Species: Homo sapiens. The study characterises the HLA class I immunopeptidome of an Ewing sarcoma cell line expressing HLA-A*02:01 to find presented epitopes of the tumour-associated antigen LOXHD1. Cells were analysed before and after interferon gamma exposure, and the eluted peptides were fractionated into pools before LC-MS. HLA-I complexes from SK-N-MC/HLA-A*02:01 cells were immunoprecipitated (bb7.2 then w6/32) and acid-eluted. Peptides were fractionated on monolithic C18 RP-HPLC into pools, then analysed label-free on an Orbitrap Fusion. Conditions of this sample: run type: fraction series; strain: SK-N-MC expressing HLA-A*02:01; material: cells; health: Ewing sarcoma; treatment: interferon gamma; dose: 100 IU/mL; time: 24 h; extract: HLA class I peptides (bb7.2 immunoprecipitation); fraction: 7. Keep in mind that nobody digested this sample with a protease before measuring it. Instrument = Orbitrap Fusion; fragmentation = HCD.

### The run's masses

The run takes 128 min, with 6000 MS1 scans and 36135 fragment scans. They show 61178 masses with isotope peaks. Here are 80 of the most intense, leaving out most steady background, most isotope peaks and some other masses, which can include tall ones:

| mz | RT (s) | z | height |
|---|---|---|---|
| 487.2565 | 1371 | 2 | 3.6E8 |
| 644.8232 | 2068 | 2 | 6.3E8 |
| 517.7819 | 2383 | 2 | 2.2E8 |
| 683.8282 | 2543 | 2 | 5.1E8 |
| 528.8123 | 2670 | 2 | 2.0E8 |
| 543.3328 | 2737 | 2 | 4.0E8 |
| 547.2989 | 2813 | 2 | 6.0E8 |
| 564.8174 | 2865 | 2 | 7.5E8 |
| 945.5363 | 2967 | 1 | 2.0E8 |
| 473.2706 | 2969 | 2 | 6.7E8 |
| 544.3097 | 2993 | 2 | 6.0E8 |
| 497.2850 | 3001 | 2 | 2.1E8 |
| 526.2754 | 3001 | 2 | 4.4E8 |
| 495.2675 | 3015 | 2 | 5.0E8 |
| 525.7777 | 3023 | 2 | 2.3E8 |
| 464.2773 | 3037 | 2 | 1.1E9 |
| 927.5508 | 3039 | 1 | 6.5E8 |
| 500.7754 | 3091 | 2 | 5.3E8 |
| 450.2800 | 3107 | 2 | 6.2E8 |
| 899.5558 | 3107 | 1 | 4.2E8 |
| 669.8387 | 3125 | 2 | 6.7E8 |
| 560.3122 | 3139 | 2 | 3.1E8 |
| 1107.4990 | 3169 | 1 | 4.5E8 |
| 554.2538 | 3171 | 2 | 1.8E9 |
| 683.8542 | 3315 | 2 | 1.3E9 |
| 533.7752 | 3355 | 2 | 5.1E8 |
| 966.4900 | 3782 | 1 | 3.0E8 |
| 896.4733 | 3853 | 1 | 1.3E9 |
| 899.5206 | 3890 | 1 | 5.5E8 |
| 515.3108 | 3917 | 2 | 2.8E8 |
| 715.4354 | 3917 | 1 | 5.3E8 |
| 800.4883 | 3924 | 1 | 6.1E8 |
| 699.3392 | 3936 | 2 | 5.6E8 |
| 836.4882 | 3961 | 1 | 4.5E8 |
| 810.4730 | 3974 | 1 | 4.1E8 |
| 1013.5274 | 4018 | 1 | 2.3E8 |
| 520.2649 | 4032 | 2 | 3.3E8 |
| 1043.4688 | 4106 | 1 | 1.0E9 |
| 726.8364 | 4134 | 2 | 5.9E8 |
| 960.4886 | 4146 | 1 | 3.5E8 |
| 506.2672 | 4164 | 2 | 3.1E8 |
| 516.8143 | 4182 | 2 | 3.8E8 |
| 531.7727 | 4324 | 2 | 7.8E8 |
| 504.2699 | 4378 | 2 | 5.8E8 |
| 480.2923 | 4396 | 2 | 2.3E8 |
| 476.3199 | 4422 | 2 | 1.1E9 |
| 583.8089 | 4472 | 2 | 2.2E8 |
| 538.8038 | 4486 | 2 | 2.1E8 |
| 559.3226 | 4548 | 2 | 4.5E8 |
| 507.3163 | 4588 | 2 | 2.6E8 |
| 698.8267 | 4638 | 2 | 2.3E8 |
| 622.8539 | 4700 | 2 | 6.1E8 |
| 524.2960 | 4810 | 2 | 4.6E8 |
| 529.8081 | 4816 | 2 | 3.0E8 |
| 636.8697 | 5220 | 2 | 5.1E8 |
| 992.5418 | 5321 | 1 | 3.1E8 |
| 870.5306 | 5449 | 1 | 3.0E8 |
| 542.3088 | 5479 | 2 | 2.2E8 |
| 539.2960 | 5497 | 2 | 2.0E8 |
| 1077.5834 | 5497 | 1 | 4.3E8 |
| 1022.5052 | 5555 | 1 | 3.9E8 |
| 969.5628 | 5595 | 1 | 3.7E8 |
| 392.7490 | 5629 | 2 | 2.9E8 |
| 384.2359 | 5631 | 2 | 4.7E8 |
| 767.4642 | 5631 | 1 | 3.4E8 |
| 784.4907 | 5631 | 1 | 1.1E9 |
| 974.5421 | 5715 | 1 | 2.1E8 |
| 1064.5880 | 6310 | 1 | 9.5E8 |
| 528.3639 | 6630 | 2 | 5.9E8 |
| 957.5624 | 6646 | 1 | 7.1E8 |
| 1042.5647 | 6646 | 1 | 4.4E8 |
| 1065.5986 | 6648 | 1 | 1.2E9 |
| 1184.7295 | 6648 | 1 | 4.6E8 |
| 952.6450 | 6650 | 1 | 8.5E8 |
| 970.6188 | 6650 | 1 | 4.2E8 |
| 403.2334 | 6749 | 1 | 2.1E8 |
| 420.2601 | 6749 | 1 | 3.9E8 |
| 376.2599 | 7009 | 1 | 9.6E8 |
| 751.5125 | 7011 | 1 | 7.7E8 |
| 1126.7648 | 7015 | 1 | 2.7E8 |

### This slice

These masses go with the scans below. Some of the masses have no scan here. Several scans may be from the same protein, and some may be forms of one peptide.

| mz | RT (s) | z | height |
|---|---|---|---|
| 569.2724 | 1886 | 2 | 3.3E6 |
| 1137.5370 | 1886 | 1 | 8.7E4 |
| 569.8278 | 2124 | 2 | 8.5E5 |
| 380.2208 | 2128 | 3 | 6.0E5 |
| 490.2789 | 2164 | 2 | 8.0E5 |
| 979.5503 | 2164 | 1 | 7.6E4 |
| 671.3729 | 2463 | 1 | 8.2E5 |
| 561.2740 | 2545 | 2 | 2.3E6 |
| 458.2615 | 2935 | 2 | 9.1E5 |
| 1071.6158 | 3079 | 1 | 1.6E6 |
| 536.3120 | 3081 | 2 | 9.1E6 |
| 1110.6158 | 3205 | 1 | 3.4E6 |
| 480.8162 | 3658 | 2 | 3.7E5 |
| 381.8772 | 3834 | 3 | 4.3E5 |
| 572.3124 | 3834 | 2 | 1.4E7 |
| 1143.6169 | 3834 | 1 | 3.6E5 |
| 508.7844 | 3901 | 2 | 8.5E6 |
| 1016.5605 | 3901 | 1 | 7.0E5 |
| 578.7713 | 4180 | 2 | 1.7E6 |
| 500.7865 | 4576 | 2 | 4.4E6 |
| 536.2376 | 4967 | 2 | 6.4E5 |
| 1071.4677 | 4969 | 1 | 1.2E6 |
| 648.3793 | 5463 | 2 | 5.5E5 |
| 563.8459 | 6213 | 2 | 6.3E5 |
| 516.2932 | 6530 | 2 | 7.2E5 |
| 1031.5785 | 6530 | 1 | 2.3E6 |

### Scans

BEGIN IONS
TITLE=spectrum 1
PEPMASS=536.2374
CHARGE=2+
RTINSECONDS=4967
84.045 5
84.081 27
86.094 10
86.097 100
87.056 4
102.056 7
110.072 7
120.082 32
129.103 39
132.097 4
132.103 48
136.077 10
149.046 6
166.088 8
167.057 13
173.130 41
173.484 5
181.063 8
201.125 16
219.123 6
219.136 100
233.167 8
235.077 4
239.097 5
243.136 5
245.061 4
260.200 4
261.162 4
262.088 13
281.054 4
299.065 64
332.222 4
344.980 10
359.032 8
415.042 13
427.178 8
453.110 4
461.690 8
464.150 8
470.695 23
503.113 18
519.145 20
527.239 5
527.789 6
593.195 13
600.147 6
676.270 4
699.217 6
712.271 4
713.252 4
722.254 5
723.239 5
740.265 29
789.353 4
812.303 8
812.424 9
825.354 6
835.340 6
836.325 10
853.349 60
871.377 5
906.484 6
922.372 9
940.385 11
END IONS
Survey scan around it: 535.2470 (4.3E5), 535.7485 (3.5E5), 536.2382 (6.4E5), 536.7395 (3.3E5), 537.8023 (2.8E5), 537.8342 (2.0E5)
Candidate: NM[Oxidation]SDEFISL
Probability correct: 99%
From: BRCA1-associated RING domain protein 1 (BARD1, Q99728)
What each peak is:
132.103: y1+
219.136: y2+
332.222: y3+
262.088: b2+
464.150: b4+
593.195: b5+
740.265: b6+
853.349: b7+
940.385: b8+
201.125: y2-H2O+
245.061: b2-NH3+
722.254: b6-H2O+
723.239: b6-NH3+
789.353: b7-CH4SO+
835.340: b7-H2O+
836.325: b7-NH3+
922.372: b8-H2O+
87.056: a1+
712.271: a6+
825.354: a7+
527.239: prec-H2O++
233.167: internal FI-CO
235.077: internal M[Oxidation]S
261.162: internal FI
84.045: immonium E-H2O
86.097: immonium L/I
102.056: immonium E
120.082: immonium F

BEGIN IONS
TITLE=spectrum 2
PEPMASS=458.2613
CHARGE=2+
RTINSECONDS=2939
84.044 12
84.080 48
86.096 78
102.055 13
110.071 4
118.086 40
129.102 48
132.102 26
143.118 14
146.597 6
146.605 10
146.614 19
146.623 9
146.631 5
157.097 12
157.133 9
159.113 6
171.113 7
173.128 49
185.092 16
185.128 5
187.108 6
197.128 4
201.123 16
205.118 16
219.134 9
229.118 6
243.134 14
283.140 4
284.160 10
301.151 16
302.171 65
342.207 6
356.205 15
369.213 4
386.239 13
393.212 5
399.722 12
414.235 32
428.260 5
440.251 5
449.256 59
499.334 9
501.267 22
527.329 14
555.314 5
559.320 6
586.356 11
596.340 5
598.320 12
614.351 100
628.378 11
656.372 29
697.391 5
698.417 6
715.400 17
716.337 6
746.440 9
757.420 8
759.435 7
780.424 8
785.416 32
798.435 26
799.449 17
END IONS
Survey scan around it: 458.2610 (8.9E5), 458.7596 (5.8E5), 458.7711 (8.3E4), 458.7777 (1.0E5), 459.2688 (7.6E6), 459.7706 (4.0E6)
Candidate: SIKGDIPSV
Probability correct: 99%
From: BRCA1-associated RING domain protein 1 (BARD1, Q99728)
What each peak is:
118.086: y1+
205.118: y2+
302.171: y3+
715.400: y7+
201.123: b2+
386.239: b4+
501.267: b5+
614.351: b6+
356.205: b7++
798.435: b8+
399.722: b8++
187.108: y2-H2O+
284.160: y3-H2O+
697.391: y7-H2O+
369.213: b4-NH3+
596.340: b6-H2O+
780.424: b8-H2O+
173.128: a2+
586.356: a6+
449.256: prec-H2O++
157.097: internal PS-CO
185.092: internal PS
229.118: internal DI
301.151: internal KGD
414.235: internal IKGD
84.080: immonium K-NH3
86.096: immonium L/I

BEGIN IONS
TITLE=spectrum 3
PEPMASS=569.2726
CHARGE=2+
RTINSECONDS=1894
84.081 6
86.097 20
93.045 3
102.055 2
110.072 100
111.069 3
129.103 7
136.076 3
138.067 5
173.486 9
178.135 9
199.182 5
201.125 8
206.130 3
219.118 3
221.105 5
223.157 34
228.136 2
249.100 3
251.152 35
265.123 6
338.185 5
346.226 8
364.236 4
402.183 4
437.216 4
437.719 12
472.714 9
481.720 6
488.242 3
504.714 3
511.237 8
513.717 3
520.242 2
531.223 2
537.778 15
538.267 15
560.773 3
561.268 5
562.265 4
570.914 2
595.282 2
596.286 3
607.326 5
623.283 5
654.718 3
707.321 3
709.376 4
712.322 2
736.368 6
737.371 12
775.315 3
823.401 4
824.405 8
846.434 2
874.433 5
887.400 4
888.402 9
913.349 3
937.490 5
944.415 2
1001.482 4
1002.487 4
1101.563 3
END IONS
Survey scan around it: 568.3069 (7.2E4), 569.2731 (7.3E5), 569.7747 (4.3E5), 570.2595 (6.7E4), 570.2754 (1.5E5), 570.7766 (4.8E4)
Candidate: HLINEEHM[Oxidation]V
Probability correct: 99%
From: U3 small nucleolar RNA-interacting protein 2 (RRP9, O43818)
What each peak is:
265.123: y2+
402.183: y3+
531.223: y4+
887.400: y7+
251.152: b2+
364.236: b3+
607.326: b5+
736.368: b6+
437.216: b7++
201.125: y2-CH4SO+
338.185: y3-CH4SO+
823.401: y7-CH4SO+
346.226: b3-H2O+
223.157: a2+
228.136: internal IN
86.097: immonium L/I
102.055: immonium E
110.072: immonium H

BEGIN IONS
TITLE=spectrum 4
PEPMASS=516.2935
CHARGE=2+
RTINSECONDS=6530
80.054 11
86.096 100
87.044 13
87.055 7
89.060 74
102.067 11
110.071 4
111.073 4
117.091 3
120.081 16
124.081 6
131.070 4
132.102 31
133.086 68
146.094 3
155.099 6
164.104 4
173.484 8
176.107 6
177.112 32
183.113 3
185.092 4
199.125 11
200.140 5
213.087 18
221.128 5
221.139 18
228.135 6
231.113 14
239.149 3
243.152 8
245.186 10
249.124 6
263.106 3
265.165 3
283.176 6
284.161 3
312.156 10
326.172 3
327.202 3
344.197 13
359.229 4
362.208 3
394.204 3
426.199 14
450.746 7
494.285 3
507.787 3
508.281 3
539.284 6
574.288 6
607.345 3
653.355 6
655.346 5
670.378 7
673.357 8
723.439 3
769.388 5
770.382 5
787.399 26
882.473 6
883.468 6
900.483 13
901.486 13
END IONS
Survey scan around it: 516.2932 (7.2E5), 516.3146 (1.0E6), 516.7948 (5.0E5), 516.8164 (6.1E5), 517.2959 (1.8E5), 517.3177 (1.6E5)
Candidate: FTLPDVNLI
Probability correct: 99%
From: Protein Hook homolog 3 (HOOK3, Q86VS8)
What each peak is:
132.102: y1+
245.186: y2+
359.229: y3+
670.378: y6+
249.124: b2+
362.208: b3+
574.288: b5+
673.357: b6+
787.399: b7+
900.483: b8+
653.355: y6-NH3+
231.113: b2-H2O+
344.197: b3-H2O+
655.346: b6-H2O+
769.388: b7-H2O+
882.473: b8-H2O+
221.128: a2+
185.092: internal PD-CO
200.140: internal NL-CO
213.087: internal PD
228.135: internal NL
312.156: internal PDV
326.172: internal LPD
327.202: internal VNL
426.199: internal PDVN
539.284: internal PDVNL
86.096: immonium L/I
87.055: immonium N
120.081: immonium F
901.486: b8+ iso1

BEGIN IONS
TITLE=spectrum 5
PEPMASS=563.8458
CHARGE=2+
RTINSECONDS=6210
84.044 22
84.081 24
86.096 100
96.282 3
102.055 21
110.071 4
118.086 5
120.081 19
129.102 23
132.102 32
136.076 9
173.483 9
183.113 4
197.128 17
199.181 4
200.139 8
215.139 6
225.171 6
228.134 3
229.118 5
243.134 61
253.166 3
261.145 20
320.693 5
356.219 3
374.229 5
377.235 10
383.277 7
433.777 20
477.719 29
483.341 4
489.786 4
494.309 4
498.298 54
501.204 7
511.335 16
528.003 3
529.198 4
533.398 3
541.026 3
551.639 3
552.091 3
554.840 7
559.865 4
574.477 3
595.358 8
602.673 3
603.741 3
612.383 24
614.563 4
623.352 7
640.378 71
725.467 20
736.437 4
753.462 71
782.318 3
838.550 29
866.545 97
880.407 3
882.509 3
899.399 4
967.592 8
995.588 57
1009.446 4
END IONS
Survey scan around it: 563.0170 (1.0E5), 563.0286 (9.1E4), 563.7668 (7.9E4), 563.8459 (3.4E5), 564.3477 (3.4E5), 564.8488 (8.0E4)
Candidate: RLLQELLEL
Probability correct: 99%
From: Dynein axonemal assembly factor 19 (DNAAF19, Q8IW40)
What each peak is:
132.102: y1+
261.145: y2+
374.229: y3+
383.277: b3+
511.335: b4+
640.378: b5+
320.693: b5++
753.462: b6+
377.235: b6++
866.545: b7+
433.777: b7++
995.588: b8+
498.298: b8++
243.134: y2-H2O+
356.219: y3-H2O+
253.166: b2-NH3+
494.309: b4-NH3+
623.352: b5-NH3+
736.437: b6-NH3+
489.786: b8-NH3++
483.341: a4+
612.383: a5+
725.467: a6+
838.550: a7+
967.592: a8+
554.840: prec-H2O++
84.044: immonium E-H2O
86.096: immonium L/I
102.055: immonium E

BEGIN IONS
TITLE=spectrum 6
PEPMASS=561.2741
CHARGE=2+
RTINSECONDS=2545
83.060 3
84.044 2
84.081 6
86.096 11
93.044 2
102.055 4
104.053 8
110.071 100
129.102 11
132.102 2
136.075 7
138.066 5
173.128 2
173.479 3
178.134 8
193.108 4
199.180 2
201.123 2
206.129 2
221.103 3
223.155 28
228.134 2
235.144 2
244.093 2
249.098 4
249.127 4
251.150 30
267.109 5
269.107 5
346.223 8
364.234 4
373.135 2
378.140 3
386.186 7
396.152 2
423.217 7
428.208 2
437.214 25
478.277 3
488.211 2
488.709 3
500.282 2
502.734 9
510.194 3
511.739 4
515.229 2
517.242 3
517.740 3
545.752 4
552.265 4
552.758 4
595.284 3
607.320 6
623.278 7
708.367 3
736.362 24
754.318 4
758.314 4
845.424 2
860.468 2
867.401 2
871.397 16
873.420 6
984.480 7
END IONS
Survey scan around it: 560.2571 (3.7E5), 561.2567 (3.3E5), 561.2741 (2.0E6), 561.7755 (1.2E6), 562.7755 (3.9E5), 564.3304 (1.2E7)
Against scan 3, this peptide measures about 16.00 Da lighter. Recurring here: scan 3's b2+, b3+, b5+, b6+ and b7++. Shifted by that mass: scan 3's y2+ to 249.127, y3+ to 386.186, y4+ to 515.229, y7+ to 871.397.
Candidate: HLINEEHMV
Probability correct: 99%
From: U3 small nucleolar RNA-interacting protein 2 (RRP9, O43818)
What each peak is:
249.127: y2+
386.186: y3+
515.229: y4+
758.314: y6+
871.397: y7+
984.480: y8+
251.150: b2+
364.234: b3+
478.277: b4+
607.320: b5+
736.362: b6+
873.420: b7+
437.214: b7++
502.734: b8++
346.223: b3-H2O+
428.208: b7-H2O++
223.155: a2+
708.367: a6+
845.424: a7+
552.265: prec-H2O++
552.758: prec-NH3++
228.134: internal IN
244.093: internal NE
249.098: internal EH-H2O
267.109: internal EH
269.107: internal HM
373.135: internal NEE
378.140: internal EEH-H2O
396.152: internal EEH
510.194: internal NEEH
84.044: immonium E-H2O
86.096: immonium L/I
102.055: immonium E
104.053: immonium M
110.071: immonium H

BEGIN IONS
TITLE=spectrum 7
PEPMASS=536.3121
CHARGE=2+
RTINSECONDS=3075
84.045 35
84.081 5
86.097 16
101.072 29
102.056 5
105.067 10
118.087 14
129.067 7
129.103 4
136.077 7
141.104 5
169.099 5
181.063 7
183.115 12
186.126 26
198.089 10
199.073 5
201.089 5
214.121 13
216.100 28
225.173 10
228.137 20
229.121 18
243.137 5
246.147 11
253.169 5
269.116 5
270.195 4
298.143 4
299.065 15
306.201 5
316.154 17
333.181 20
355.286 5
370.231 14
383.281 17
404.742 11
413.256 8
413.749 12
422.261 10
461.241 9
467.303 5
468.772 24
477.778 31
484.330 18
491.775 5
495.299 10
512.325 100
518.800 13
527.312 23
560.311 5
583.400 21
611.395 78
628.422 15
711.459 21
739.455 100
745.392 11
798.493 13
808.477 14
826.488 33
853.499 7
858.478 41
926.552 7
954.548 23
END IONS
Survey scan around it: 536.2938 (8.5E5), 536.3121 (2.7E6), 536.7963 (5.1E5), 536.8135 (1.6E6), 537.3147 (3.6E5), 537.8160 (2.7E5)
Candidate: RLLEVQSQV
Probability correct: 99%
From: Protein Hook homolog 3 (HOOK3, Q86VS8)
What each peak is:
118.087: y1+
246.147: y2+
333.181: y3+
461.241: y4+
560.311: y5+
270.195: b2+
383.281: b3+
512.325: b4+
611.395: b5+
306.201: b5++
739.455: b6+
370.231: b6++
826.488: b7+
413.749: b7++
954.548: b8+
477.778: b8++
228.137: y2-H2O+
229.121: y2-NH3+
316.154: y3-NH3+
253.169: b2-NH3+
495.299: b4-NH3+
808.477: b7-H2O+
404.742: b7-H2O++
468.772: b8-H2O++
355.286: a3+
484.330: a4+
583.400: a5+
711.459: a6+
798.493: a7+
926.552: a8+
527.312: prec-H2O++
198.089: internal QS-H2O
216.100: internal QS
243.137: internal LE
84.045: immonium E-H2O
86.097: immonium L/I
101.072: immonium Q
102.056: immonium E

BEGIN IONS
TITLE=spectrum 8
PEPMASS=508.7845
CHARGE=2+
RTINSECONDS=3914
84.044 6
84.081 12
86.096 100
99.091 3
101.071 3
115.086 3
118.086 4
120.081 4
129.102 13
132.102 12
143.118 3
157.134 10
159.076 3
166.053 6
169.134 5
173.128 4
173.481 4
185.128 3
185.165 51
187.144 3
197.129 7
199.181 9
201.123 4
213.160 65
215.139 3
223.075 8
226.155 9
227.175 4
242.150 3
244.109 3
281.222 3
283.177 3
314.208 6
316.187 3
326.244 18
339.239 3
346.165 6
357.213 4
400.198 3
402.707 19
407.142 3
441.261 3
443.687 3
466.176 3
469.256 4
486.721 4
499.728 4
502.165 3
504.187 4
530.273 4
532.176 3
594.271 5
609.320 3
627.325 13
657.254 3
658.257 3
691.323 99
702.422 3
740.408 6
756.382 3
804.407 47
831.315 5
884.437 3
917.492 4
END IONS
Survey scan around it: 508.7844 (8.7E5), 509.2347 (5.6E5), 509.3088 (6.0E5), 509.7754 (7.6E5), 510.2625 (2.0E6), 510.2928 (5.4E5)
Candidate: VLLPKGWGM[Oxidation]
Probability correct: 99%
From: Ribonucleases P/MRP protein subunit POP1 (POP1, Q99575)
What each peak is:
166.053: y1+
223.075: y2+
466.176: y4+
594.271: y5+
691.323: y6+
346.165: y6++
804.407: y7+
402.707: y7++
917.492: y8+
213.160: b2+
326.244: b3+
159.076: y2-CH4SO+
530.273: y5-CH4SO+
627.325: y6-CH4SO+
740.408: y7-CH4SO+
185.165: a2+
199.181: internal LL-CO
226.155: internal PK
227.175: internal LL
244.109: internal GW
283.177: internal PKG
339.239: internal LPK
469.256: internal PKGW
84.081: immonium K-NH3
86.096: immonium L/I

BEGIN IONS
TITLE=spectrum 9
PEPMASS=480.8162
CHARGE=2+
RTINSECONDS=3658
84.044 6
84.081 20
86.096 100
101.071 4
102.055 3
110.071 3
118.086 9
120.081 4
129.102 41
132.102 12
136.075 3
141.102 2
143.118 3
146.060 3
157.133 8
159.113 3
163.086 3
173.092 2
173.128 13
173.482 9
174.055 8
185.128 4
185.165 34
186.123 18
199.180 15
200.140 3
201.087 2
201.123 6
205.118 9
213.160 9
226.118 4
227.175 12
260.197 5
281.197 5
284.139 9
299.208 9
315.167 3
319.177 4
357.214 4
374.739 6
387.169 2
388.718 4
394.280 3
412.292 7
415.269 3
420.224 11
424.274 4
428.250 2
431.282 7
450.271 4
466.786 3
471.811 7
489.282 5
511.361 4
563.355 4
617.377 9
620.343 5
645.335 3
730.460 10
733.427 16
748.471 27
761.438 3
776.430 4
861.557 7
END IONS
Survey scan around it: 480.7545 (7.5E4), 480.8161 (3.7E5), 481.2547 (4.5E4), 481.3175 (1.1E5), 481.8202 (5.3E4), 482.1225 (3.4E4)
Candidate: VLIPHGIIV
Probability correct: 65%
Close rivals: other (prob. 35%)
From: Phosphoribosyltransferase domain-containing protein 1 (PRTFDC1, Q9NRG1), if the peptide is right
What each peak is:
118.086: y1+
748.471: y7+
374.739: y7++
861.557: y8+
431.282: y8++
213.160: b2+
617.377: b6+
730.460: b7+
185.165: a2+
471.811: prec-H2O++
86.096: immonium L/I
110.071: immonium H

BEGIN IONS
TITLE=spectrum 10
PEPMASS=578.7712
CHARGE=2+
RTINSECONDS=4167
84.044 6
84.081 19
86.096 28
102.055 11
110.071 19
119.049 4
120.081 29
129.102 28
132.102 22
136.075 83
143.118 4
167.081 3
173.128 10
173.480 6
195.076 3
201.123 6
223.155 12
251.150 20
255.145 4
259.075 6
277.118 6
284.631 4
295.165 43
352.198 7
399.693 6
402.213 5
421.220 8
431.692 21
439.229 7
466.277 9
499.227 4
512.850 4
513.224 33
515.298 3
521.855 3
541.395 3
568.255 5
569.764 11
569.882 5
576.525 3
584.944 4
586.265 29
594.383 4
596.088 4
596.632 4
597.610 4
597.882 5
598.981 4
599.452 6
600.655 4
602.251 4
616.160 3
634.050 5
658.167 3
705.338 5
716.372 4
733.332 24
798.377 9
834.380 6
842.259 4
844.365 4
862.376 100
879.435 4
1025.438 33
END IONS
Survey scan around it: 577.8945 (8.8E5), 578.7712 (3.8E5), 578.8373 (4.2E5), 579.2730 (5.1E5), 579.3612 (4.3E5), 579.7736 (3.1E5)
Candidate: HLTSM[Oxidation]FEYL
Probability correct: 99%
From: Cyclin-dependent kinase 9 (CDK9, P50750)
What each peak is:
132.102: y1+
295.165: y2+
251.150: b2+
352.198: b3+
439.229: b4+
586.265: b5+
733.332: b6+
862.376: b7+
431.692: b7++
1025.438: b8+
513.224: b8++
421.220: b4-H2O+
568.255: b5-H2O+
284.631: b5-H2O++
798.377: b7-CH4SO+
844.365: b7-H2O+
223.155: a2+
705.338: a6+
834.380: a7+
569.764: prec-H2O++
277.118: internal FE
84.044: immonium E-H2O
86.096: immonium L/I
102.055: immonium E
110.071: immonium H
120.081: immonium F
136.075: immonium Y

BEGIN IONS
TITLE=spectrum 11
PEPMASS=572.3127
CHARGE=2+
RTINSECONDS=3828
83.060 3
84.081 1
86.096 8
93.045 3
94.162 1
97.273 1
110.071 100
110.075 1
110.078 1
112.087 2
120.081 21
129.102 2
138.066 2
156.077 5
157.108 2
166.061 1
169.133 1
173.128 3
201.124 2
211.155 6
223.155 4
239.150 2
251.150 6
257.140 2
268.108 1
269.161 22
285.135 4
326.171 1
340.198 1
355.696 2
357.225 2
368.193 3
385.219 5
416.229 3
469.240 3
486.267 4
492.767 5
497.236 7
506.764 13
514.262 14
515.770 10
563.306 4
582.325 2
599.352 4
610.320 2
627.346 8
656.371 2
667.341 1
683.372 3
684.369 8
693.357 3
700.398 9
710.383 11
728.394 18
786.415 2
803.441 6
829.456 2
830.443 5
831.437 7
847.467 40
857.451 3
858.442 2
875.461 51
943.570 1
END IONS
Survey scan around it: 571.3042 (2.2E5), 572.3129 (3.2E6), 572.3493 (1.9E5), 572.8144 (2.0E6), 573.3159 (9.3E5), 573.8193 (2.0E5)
Candidate: RVEELTFHL
Probability correct: 99%
From: Calcium-independent phospholipase A2-gamma (PNPLA8, Q9NP80)
What each peak is:
269.161: y2+
416.229: y3+
385.219: b3+
514.262: b4+
627.346: b5+
728.394: b6+
875.461: b7+
506.764: b8++
251.150: y2-H2O+
239.150: b2-NH3+
368.193: b3-NH3+
497.236: b4-NH3+
610.320: b5-NH3+
710.383: b6-H2O+
355.696: b6-H2O++
857.451: b7-H2O+
858.442: b7-NH3+
357.225: a3+
486.267: a4+
599.352: a5+
700.398: a6+
847.467: a7+
563.306: prec-H2O++
257.140: internal FH-CO
285.135: internal FH
86.096: immonium L/I
110.071: immonium H
112.087: immonium R-NH3
120.081: immonium F

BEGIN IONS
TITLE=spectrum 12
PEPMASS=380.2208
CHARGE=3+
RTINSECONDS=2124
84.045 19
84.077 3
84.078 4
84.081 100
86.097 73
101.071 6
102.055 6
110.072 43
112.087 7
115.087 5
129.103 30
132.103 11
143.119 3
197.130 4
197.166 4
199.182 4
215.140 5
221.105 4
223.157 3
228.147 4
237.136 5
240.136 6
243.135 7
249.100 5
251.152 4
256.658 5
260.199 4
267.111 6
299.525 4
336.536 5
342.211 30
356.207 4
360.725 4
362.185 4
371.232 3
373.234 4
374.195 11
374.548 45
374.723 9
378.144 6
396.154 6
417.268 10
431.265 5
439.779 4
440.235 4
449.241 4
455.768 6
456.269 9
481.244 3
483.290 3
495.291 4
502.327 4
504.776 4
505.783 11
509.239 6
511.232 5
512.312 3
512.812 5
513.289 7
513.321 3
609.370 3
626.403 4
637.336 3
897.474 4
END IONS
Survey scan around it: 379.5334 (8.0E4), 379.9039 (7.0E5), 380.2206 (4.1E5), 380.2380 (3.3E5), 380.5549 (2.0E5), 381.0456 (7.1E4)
Candidate: KLEEHLEKL
Probability correct: 99%
From: Protein Hook homolog 3 (HOOK3, Q86VS8)
What each peak is:
132.103: y1+
260.199: y2+
502.327: y4+
897.474: y7+
449.241: y7++
505.783: y8++
371.232: b3+
637.336: b5+
440.235: b7++
374.548: prec-NH3+++
378.144: internal EEH-H2O
396.154: internal EEH
509.239: internal LEEH
84.045: immonium E-H2O
84.081: immonium K-NH3
86.097: immonium L/I
102.055: immonium E
110.072: immonium H

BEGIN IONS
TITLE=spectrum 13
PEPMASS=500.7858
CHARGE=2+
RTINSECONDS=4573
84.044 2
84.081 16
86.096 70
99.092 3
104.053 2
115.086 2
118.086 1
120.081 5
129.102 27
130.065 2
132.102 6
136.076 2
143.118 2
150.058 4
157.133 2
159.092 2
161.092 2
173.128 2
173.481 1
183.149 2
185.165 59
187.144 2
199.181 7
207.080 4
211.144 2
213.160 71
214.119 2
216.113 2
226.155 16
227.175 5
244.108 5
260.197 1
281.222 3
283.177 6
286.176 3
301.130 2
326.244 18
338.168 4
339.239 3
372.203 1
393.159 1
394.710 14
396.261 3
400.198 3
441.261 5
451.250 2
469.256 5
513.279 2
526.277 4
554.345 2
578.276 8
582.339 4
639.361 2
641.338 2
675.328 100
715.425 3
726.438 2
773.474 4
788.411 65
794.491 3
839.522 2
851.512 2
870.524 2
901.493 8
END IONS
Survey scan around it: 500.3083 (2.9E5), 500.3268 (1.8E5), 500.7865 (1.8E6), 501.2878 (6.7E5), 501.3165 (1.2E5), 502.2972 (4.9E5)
Relative to scan 8, this peptide measures about 16.00 Da lighter. Recurring here: scan 8's b2+ and b3+. Moved by the same mass, divided by the ion's charge: scan 8's y1+ to 150.058, y2+ to 207.080, y5+ to 578.276, y6+ to 675.328, y6++ to 338.168.
Candidate: VLLPKGWGM
Probability correct: 99%
From: Ribonucleases P/MRP protein subunit POP1 (POP1, Q99575)
What each peak is:
150.058: y1+
207.080: y2+
393.159: y3+
578.276: y5+
675.328: y6+
338.168: y6++
788.411: y7+
394.710: y7++
901.493: y8+
451.250: y8++
213.160: b2+
326.244: b3+
794.491: b7+
851.512: b8+
185.165: a2+
183.149: internal LP-CO
199.181: internal LL-CO
211.144: internal LP
216.113: internal GW-CO
226.155: internal PK
227.175: internal LL
244.108: internal GW
283.177: internal PKG
301.130: internal GWG
339.239: internal LPK
372.203: internal KGW
396.261: internal LPKG
469.256: internal PKGW
526.277: internal PKGWG
84.081: immonium K-NH3
86.096: immonium L/I
104.053: immonium M
159.092: immonium W

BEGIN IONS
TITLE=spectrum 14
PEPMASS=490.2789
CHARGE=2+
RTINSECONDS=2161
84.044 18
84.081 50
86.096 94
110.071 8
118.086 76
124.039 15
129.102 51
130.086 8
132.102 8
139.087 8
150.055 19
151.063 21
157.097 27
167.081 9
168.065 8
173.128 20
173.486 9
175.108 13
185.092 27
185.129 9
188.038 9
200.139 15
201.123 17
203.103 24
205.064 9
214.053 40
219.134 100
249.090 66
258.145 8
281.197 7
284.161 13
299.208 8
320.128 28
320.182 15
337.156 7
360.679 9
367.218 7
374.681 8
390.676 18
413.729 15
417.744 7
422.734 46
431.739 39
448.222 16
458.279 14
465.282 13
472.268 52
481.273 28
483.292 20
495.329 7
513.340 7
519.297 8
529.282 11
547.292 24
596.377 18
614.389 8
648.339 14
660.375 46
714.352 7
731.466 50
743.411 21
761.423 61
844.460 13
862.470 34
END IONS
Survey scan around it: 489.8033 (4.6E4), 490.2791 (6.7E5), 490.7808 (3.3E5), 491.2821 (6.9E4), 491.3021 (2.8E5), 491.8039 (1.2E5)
Candidate: TM[Oxidation]AKVITTV
Probability correct: 99%
From: Golgin subfamily A member 4 (GOLGA4, Q13439)
What each peak is:
118.086: y1+
219.134: y2+
320.182: y3+
731.466: y7+
249.090: b2+
320.128: b3+
448.222: b4+
547.292: b5+
660.375: b6+
761.423: b7+
862.470: b8+
431.739: b8++
201.123: y2-H2O+
185.092: b2-CH4SO+
483.292: b5-CH4SO+
529.282: b5-H2O+
596.377: b6-CH4SO+
743.411: b7-H2O+
844.460: b8-H2O+
422.734: b8-H2O++
519.297: a5+
458.279: prec-CH4SO++
481.273: prec-H2O++
175.108: internal TT-CO
200.139: internal AK
203.103: internal TT
299.208: internal AKV
84.081: immonium K-NH3
86.096: immonium L/I

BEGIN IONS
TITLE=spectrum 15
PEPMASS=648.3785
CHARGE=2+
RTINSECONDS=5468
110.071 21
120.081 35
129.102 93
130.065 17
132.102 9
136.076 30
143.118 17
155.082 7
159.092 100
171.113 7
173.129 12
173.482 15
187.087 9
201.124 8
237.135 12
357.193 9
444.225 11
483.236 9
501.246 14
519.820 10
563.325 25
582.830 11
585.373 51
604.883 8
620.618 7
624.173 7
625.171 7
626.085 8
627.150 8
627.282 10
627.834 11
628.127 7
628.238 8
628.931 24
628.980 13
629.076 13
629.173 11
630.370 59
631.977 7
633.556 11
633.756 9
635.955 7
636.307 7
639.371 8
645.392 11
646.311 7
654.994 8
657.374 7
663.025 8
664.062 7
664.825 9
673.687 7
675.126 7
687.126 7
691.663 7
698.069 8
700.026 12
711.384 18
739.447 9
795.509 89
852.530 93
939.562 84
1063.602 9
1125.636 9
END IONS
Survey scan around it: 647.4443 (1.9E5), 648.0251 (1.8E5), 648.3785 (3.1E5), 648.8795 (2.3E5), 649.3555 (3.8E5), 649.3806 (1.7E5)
Candidate: GLWSGPLPRVTL
Probability correct: 99%
From: Ribonucleases P/MRP protein subunit POP1 (POP1, Q99575)
What each peak is:
132.102: y1+
585.373: y5+
795.509: y7+
852.530: y8+
939.562: y9+
1125.636: y10+
563.325: y10++
171.113: b2+
357.193: b3+
444.225: b4+
501.246: b5+
711.384: b7+
1063.602: b10+
582.830: b11++
483.236: b5-H2O+
143.118: a2+
639.371: prec-H2O++
155.082: internal GP
173.129: internal VT-CO
201.124: internal VT
159.092: immonium W

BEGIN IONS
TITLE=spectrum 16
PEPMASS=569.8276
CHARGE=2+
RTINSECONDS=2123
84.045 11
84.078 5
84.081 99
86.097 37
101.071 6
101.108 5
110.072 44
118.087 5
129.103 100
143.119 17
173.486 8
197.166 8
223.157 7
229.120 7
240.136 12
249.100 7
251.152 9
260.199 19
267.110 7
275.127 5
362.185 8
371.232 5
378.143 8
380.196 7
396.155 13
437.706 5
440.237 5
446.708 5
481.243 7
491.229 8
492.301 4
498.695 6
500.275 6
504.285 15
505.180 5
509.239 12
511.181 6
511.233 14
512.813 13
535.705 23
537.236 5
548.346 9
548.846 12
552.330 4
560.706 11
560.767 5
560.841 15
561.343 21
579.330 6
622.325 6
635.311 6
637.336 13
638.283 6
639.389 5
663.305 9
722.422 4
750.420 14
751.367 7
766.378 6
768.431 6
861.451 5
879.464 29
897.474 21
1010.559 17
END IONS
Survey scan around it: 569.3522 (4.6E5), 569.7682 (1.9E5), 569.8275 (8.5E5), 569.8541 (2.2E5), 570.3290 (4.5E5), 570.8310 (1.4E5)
The same neutral mass as scan 12, in a different charge state and at about the same time. Shared peaks include scan 12's b3+, b5+, b7++, y2+ and y7+.
Candidate: KLEEHLEKL
Probability correct: 99%
From: Protein Hook homolog 3 (HOOK3, Q86VS8)
What each peak is:
260.199: y2+
639.389: y5+
768.431: y6+
897.474: y7+
1010.559: y8+
371.232: b3+
500.275: b4+
637.336: b5+
750.420: b6+
879.464: b7+
440.237: b7++
504.285: b8++
861.451: b7-H2O+
101.108: a1+
722.422: a6+
362.185: internal EHL-H2O
378.143: internal EEH-H2O
380.196: internal EHL
396.155: internal EEH
509.239: internal LEEH
84.045: immonium E-H2O
84.081: immonium K-NH3
86.097: immonium L/I
110.072: immonium H

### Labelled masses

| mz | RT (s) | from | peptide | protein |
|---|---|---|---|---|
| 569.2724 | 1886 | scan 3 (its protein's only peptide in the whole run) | HLINEEHM[Oxidation]V | RRP9 (rests on one peptide) |
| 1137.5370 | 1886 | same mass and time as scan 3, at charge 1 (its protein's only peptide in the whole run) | HLINEEHM[Oxidation]V | RRP9 (rests on one peptide) |
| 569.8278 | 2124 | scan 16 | KLEEHLEKL | HOOK3 |
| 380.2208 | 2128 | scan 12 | KLEEHLEKL | HOOK3 |
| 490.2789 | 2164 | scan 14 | TM[Oxidation]AKVITTV | GOLGA4 |
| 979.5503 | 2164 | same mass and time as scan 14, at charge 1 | TM[Oxidation]AKVITTV | GOLGA4 |
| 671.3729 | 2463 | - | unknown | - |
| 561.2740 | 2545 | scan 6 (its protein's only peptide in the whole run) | HLINEEHMV | RRP9 (rests on one peptide) |
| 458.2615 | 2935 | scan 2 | SIKGDIPSV | BARD1 |
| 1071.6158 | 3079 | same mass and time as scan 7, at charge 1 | RLLEVQSQV | HOOK3 |
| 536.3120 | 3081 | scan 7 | RLLEVQSQV | HOOK3 |
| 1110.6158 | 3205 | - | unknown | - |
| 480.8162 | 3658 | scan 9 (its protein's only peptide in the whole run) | VLIPHGIIV (uncertain) | PRTFDC1, if the peptide is right (rests on one peptide) |
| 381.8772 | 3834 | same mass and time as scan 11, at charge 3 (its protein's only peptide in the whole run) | RVEELTFHL | PNPLA8 (rests on one peptide) |
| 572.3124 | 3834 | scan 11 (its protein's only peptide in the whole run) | RVEELTFHL | PNPLA8 (rests on one peptide) |
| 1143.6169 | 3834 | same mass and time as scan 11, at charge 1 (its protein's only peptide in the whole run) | RVEELTFHL | PNPLA8 (rests on one peptide) |
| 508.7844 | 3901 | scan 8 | VLLPKGWGM[Oxidation] | POP1 |
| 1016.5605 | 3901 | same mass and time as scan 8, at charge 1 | VLLPKGWGM[Oxidation] | POP1 |
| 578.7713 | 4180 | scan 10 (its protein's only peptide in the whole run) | HLTSM[Oxidation]FEYL | CDK9 (rests on one peptide) |
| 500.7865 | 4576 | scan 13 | VLLPKGWGM | POP1 |
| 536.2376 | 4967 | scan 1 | NM[Oxidation]SDEFISL | BARD1 |
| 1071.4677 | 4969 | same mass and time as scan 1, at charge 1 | NM[Oxidation]SDEFISL | BARD1 |
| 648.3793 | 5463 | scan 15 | GLWSGPLPRVTL | POP1 |
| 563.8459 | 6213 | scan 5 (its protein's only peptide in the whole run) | RLLQELLEL | DNAAF19 (rests on one peptide) |
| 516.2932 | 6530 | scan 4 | FTLPDVNLI | HOOK3 |
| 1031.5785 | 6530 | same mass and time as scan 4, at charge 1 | FTLPDVNLI | HOOK3 |

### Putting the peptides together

- Scans 1 and 2: 2 peptides of BRCA1-associated RING domain protein 1 (BARD1, Q99728). These scans cover residues 382-390 and 436-444 of its 777 residues.
- Scans 4, 7, 12 and 16: 3 peptides of Protein Hook homolog 3 (HOOK3, Q86VS8). These scans cover residues 98-106, 516-524 and 547-555 of its 718 residues.
- Scans 8, 13 and 15: 2 peptides of Ribonucleases P/MRP protein subunit POP1 (POP1, Q99575). These scans cover residues 620-628 and 946-957 of its 1024 residues.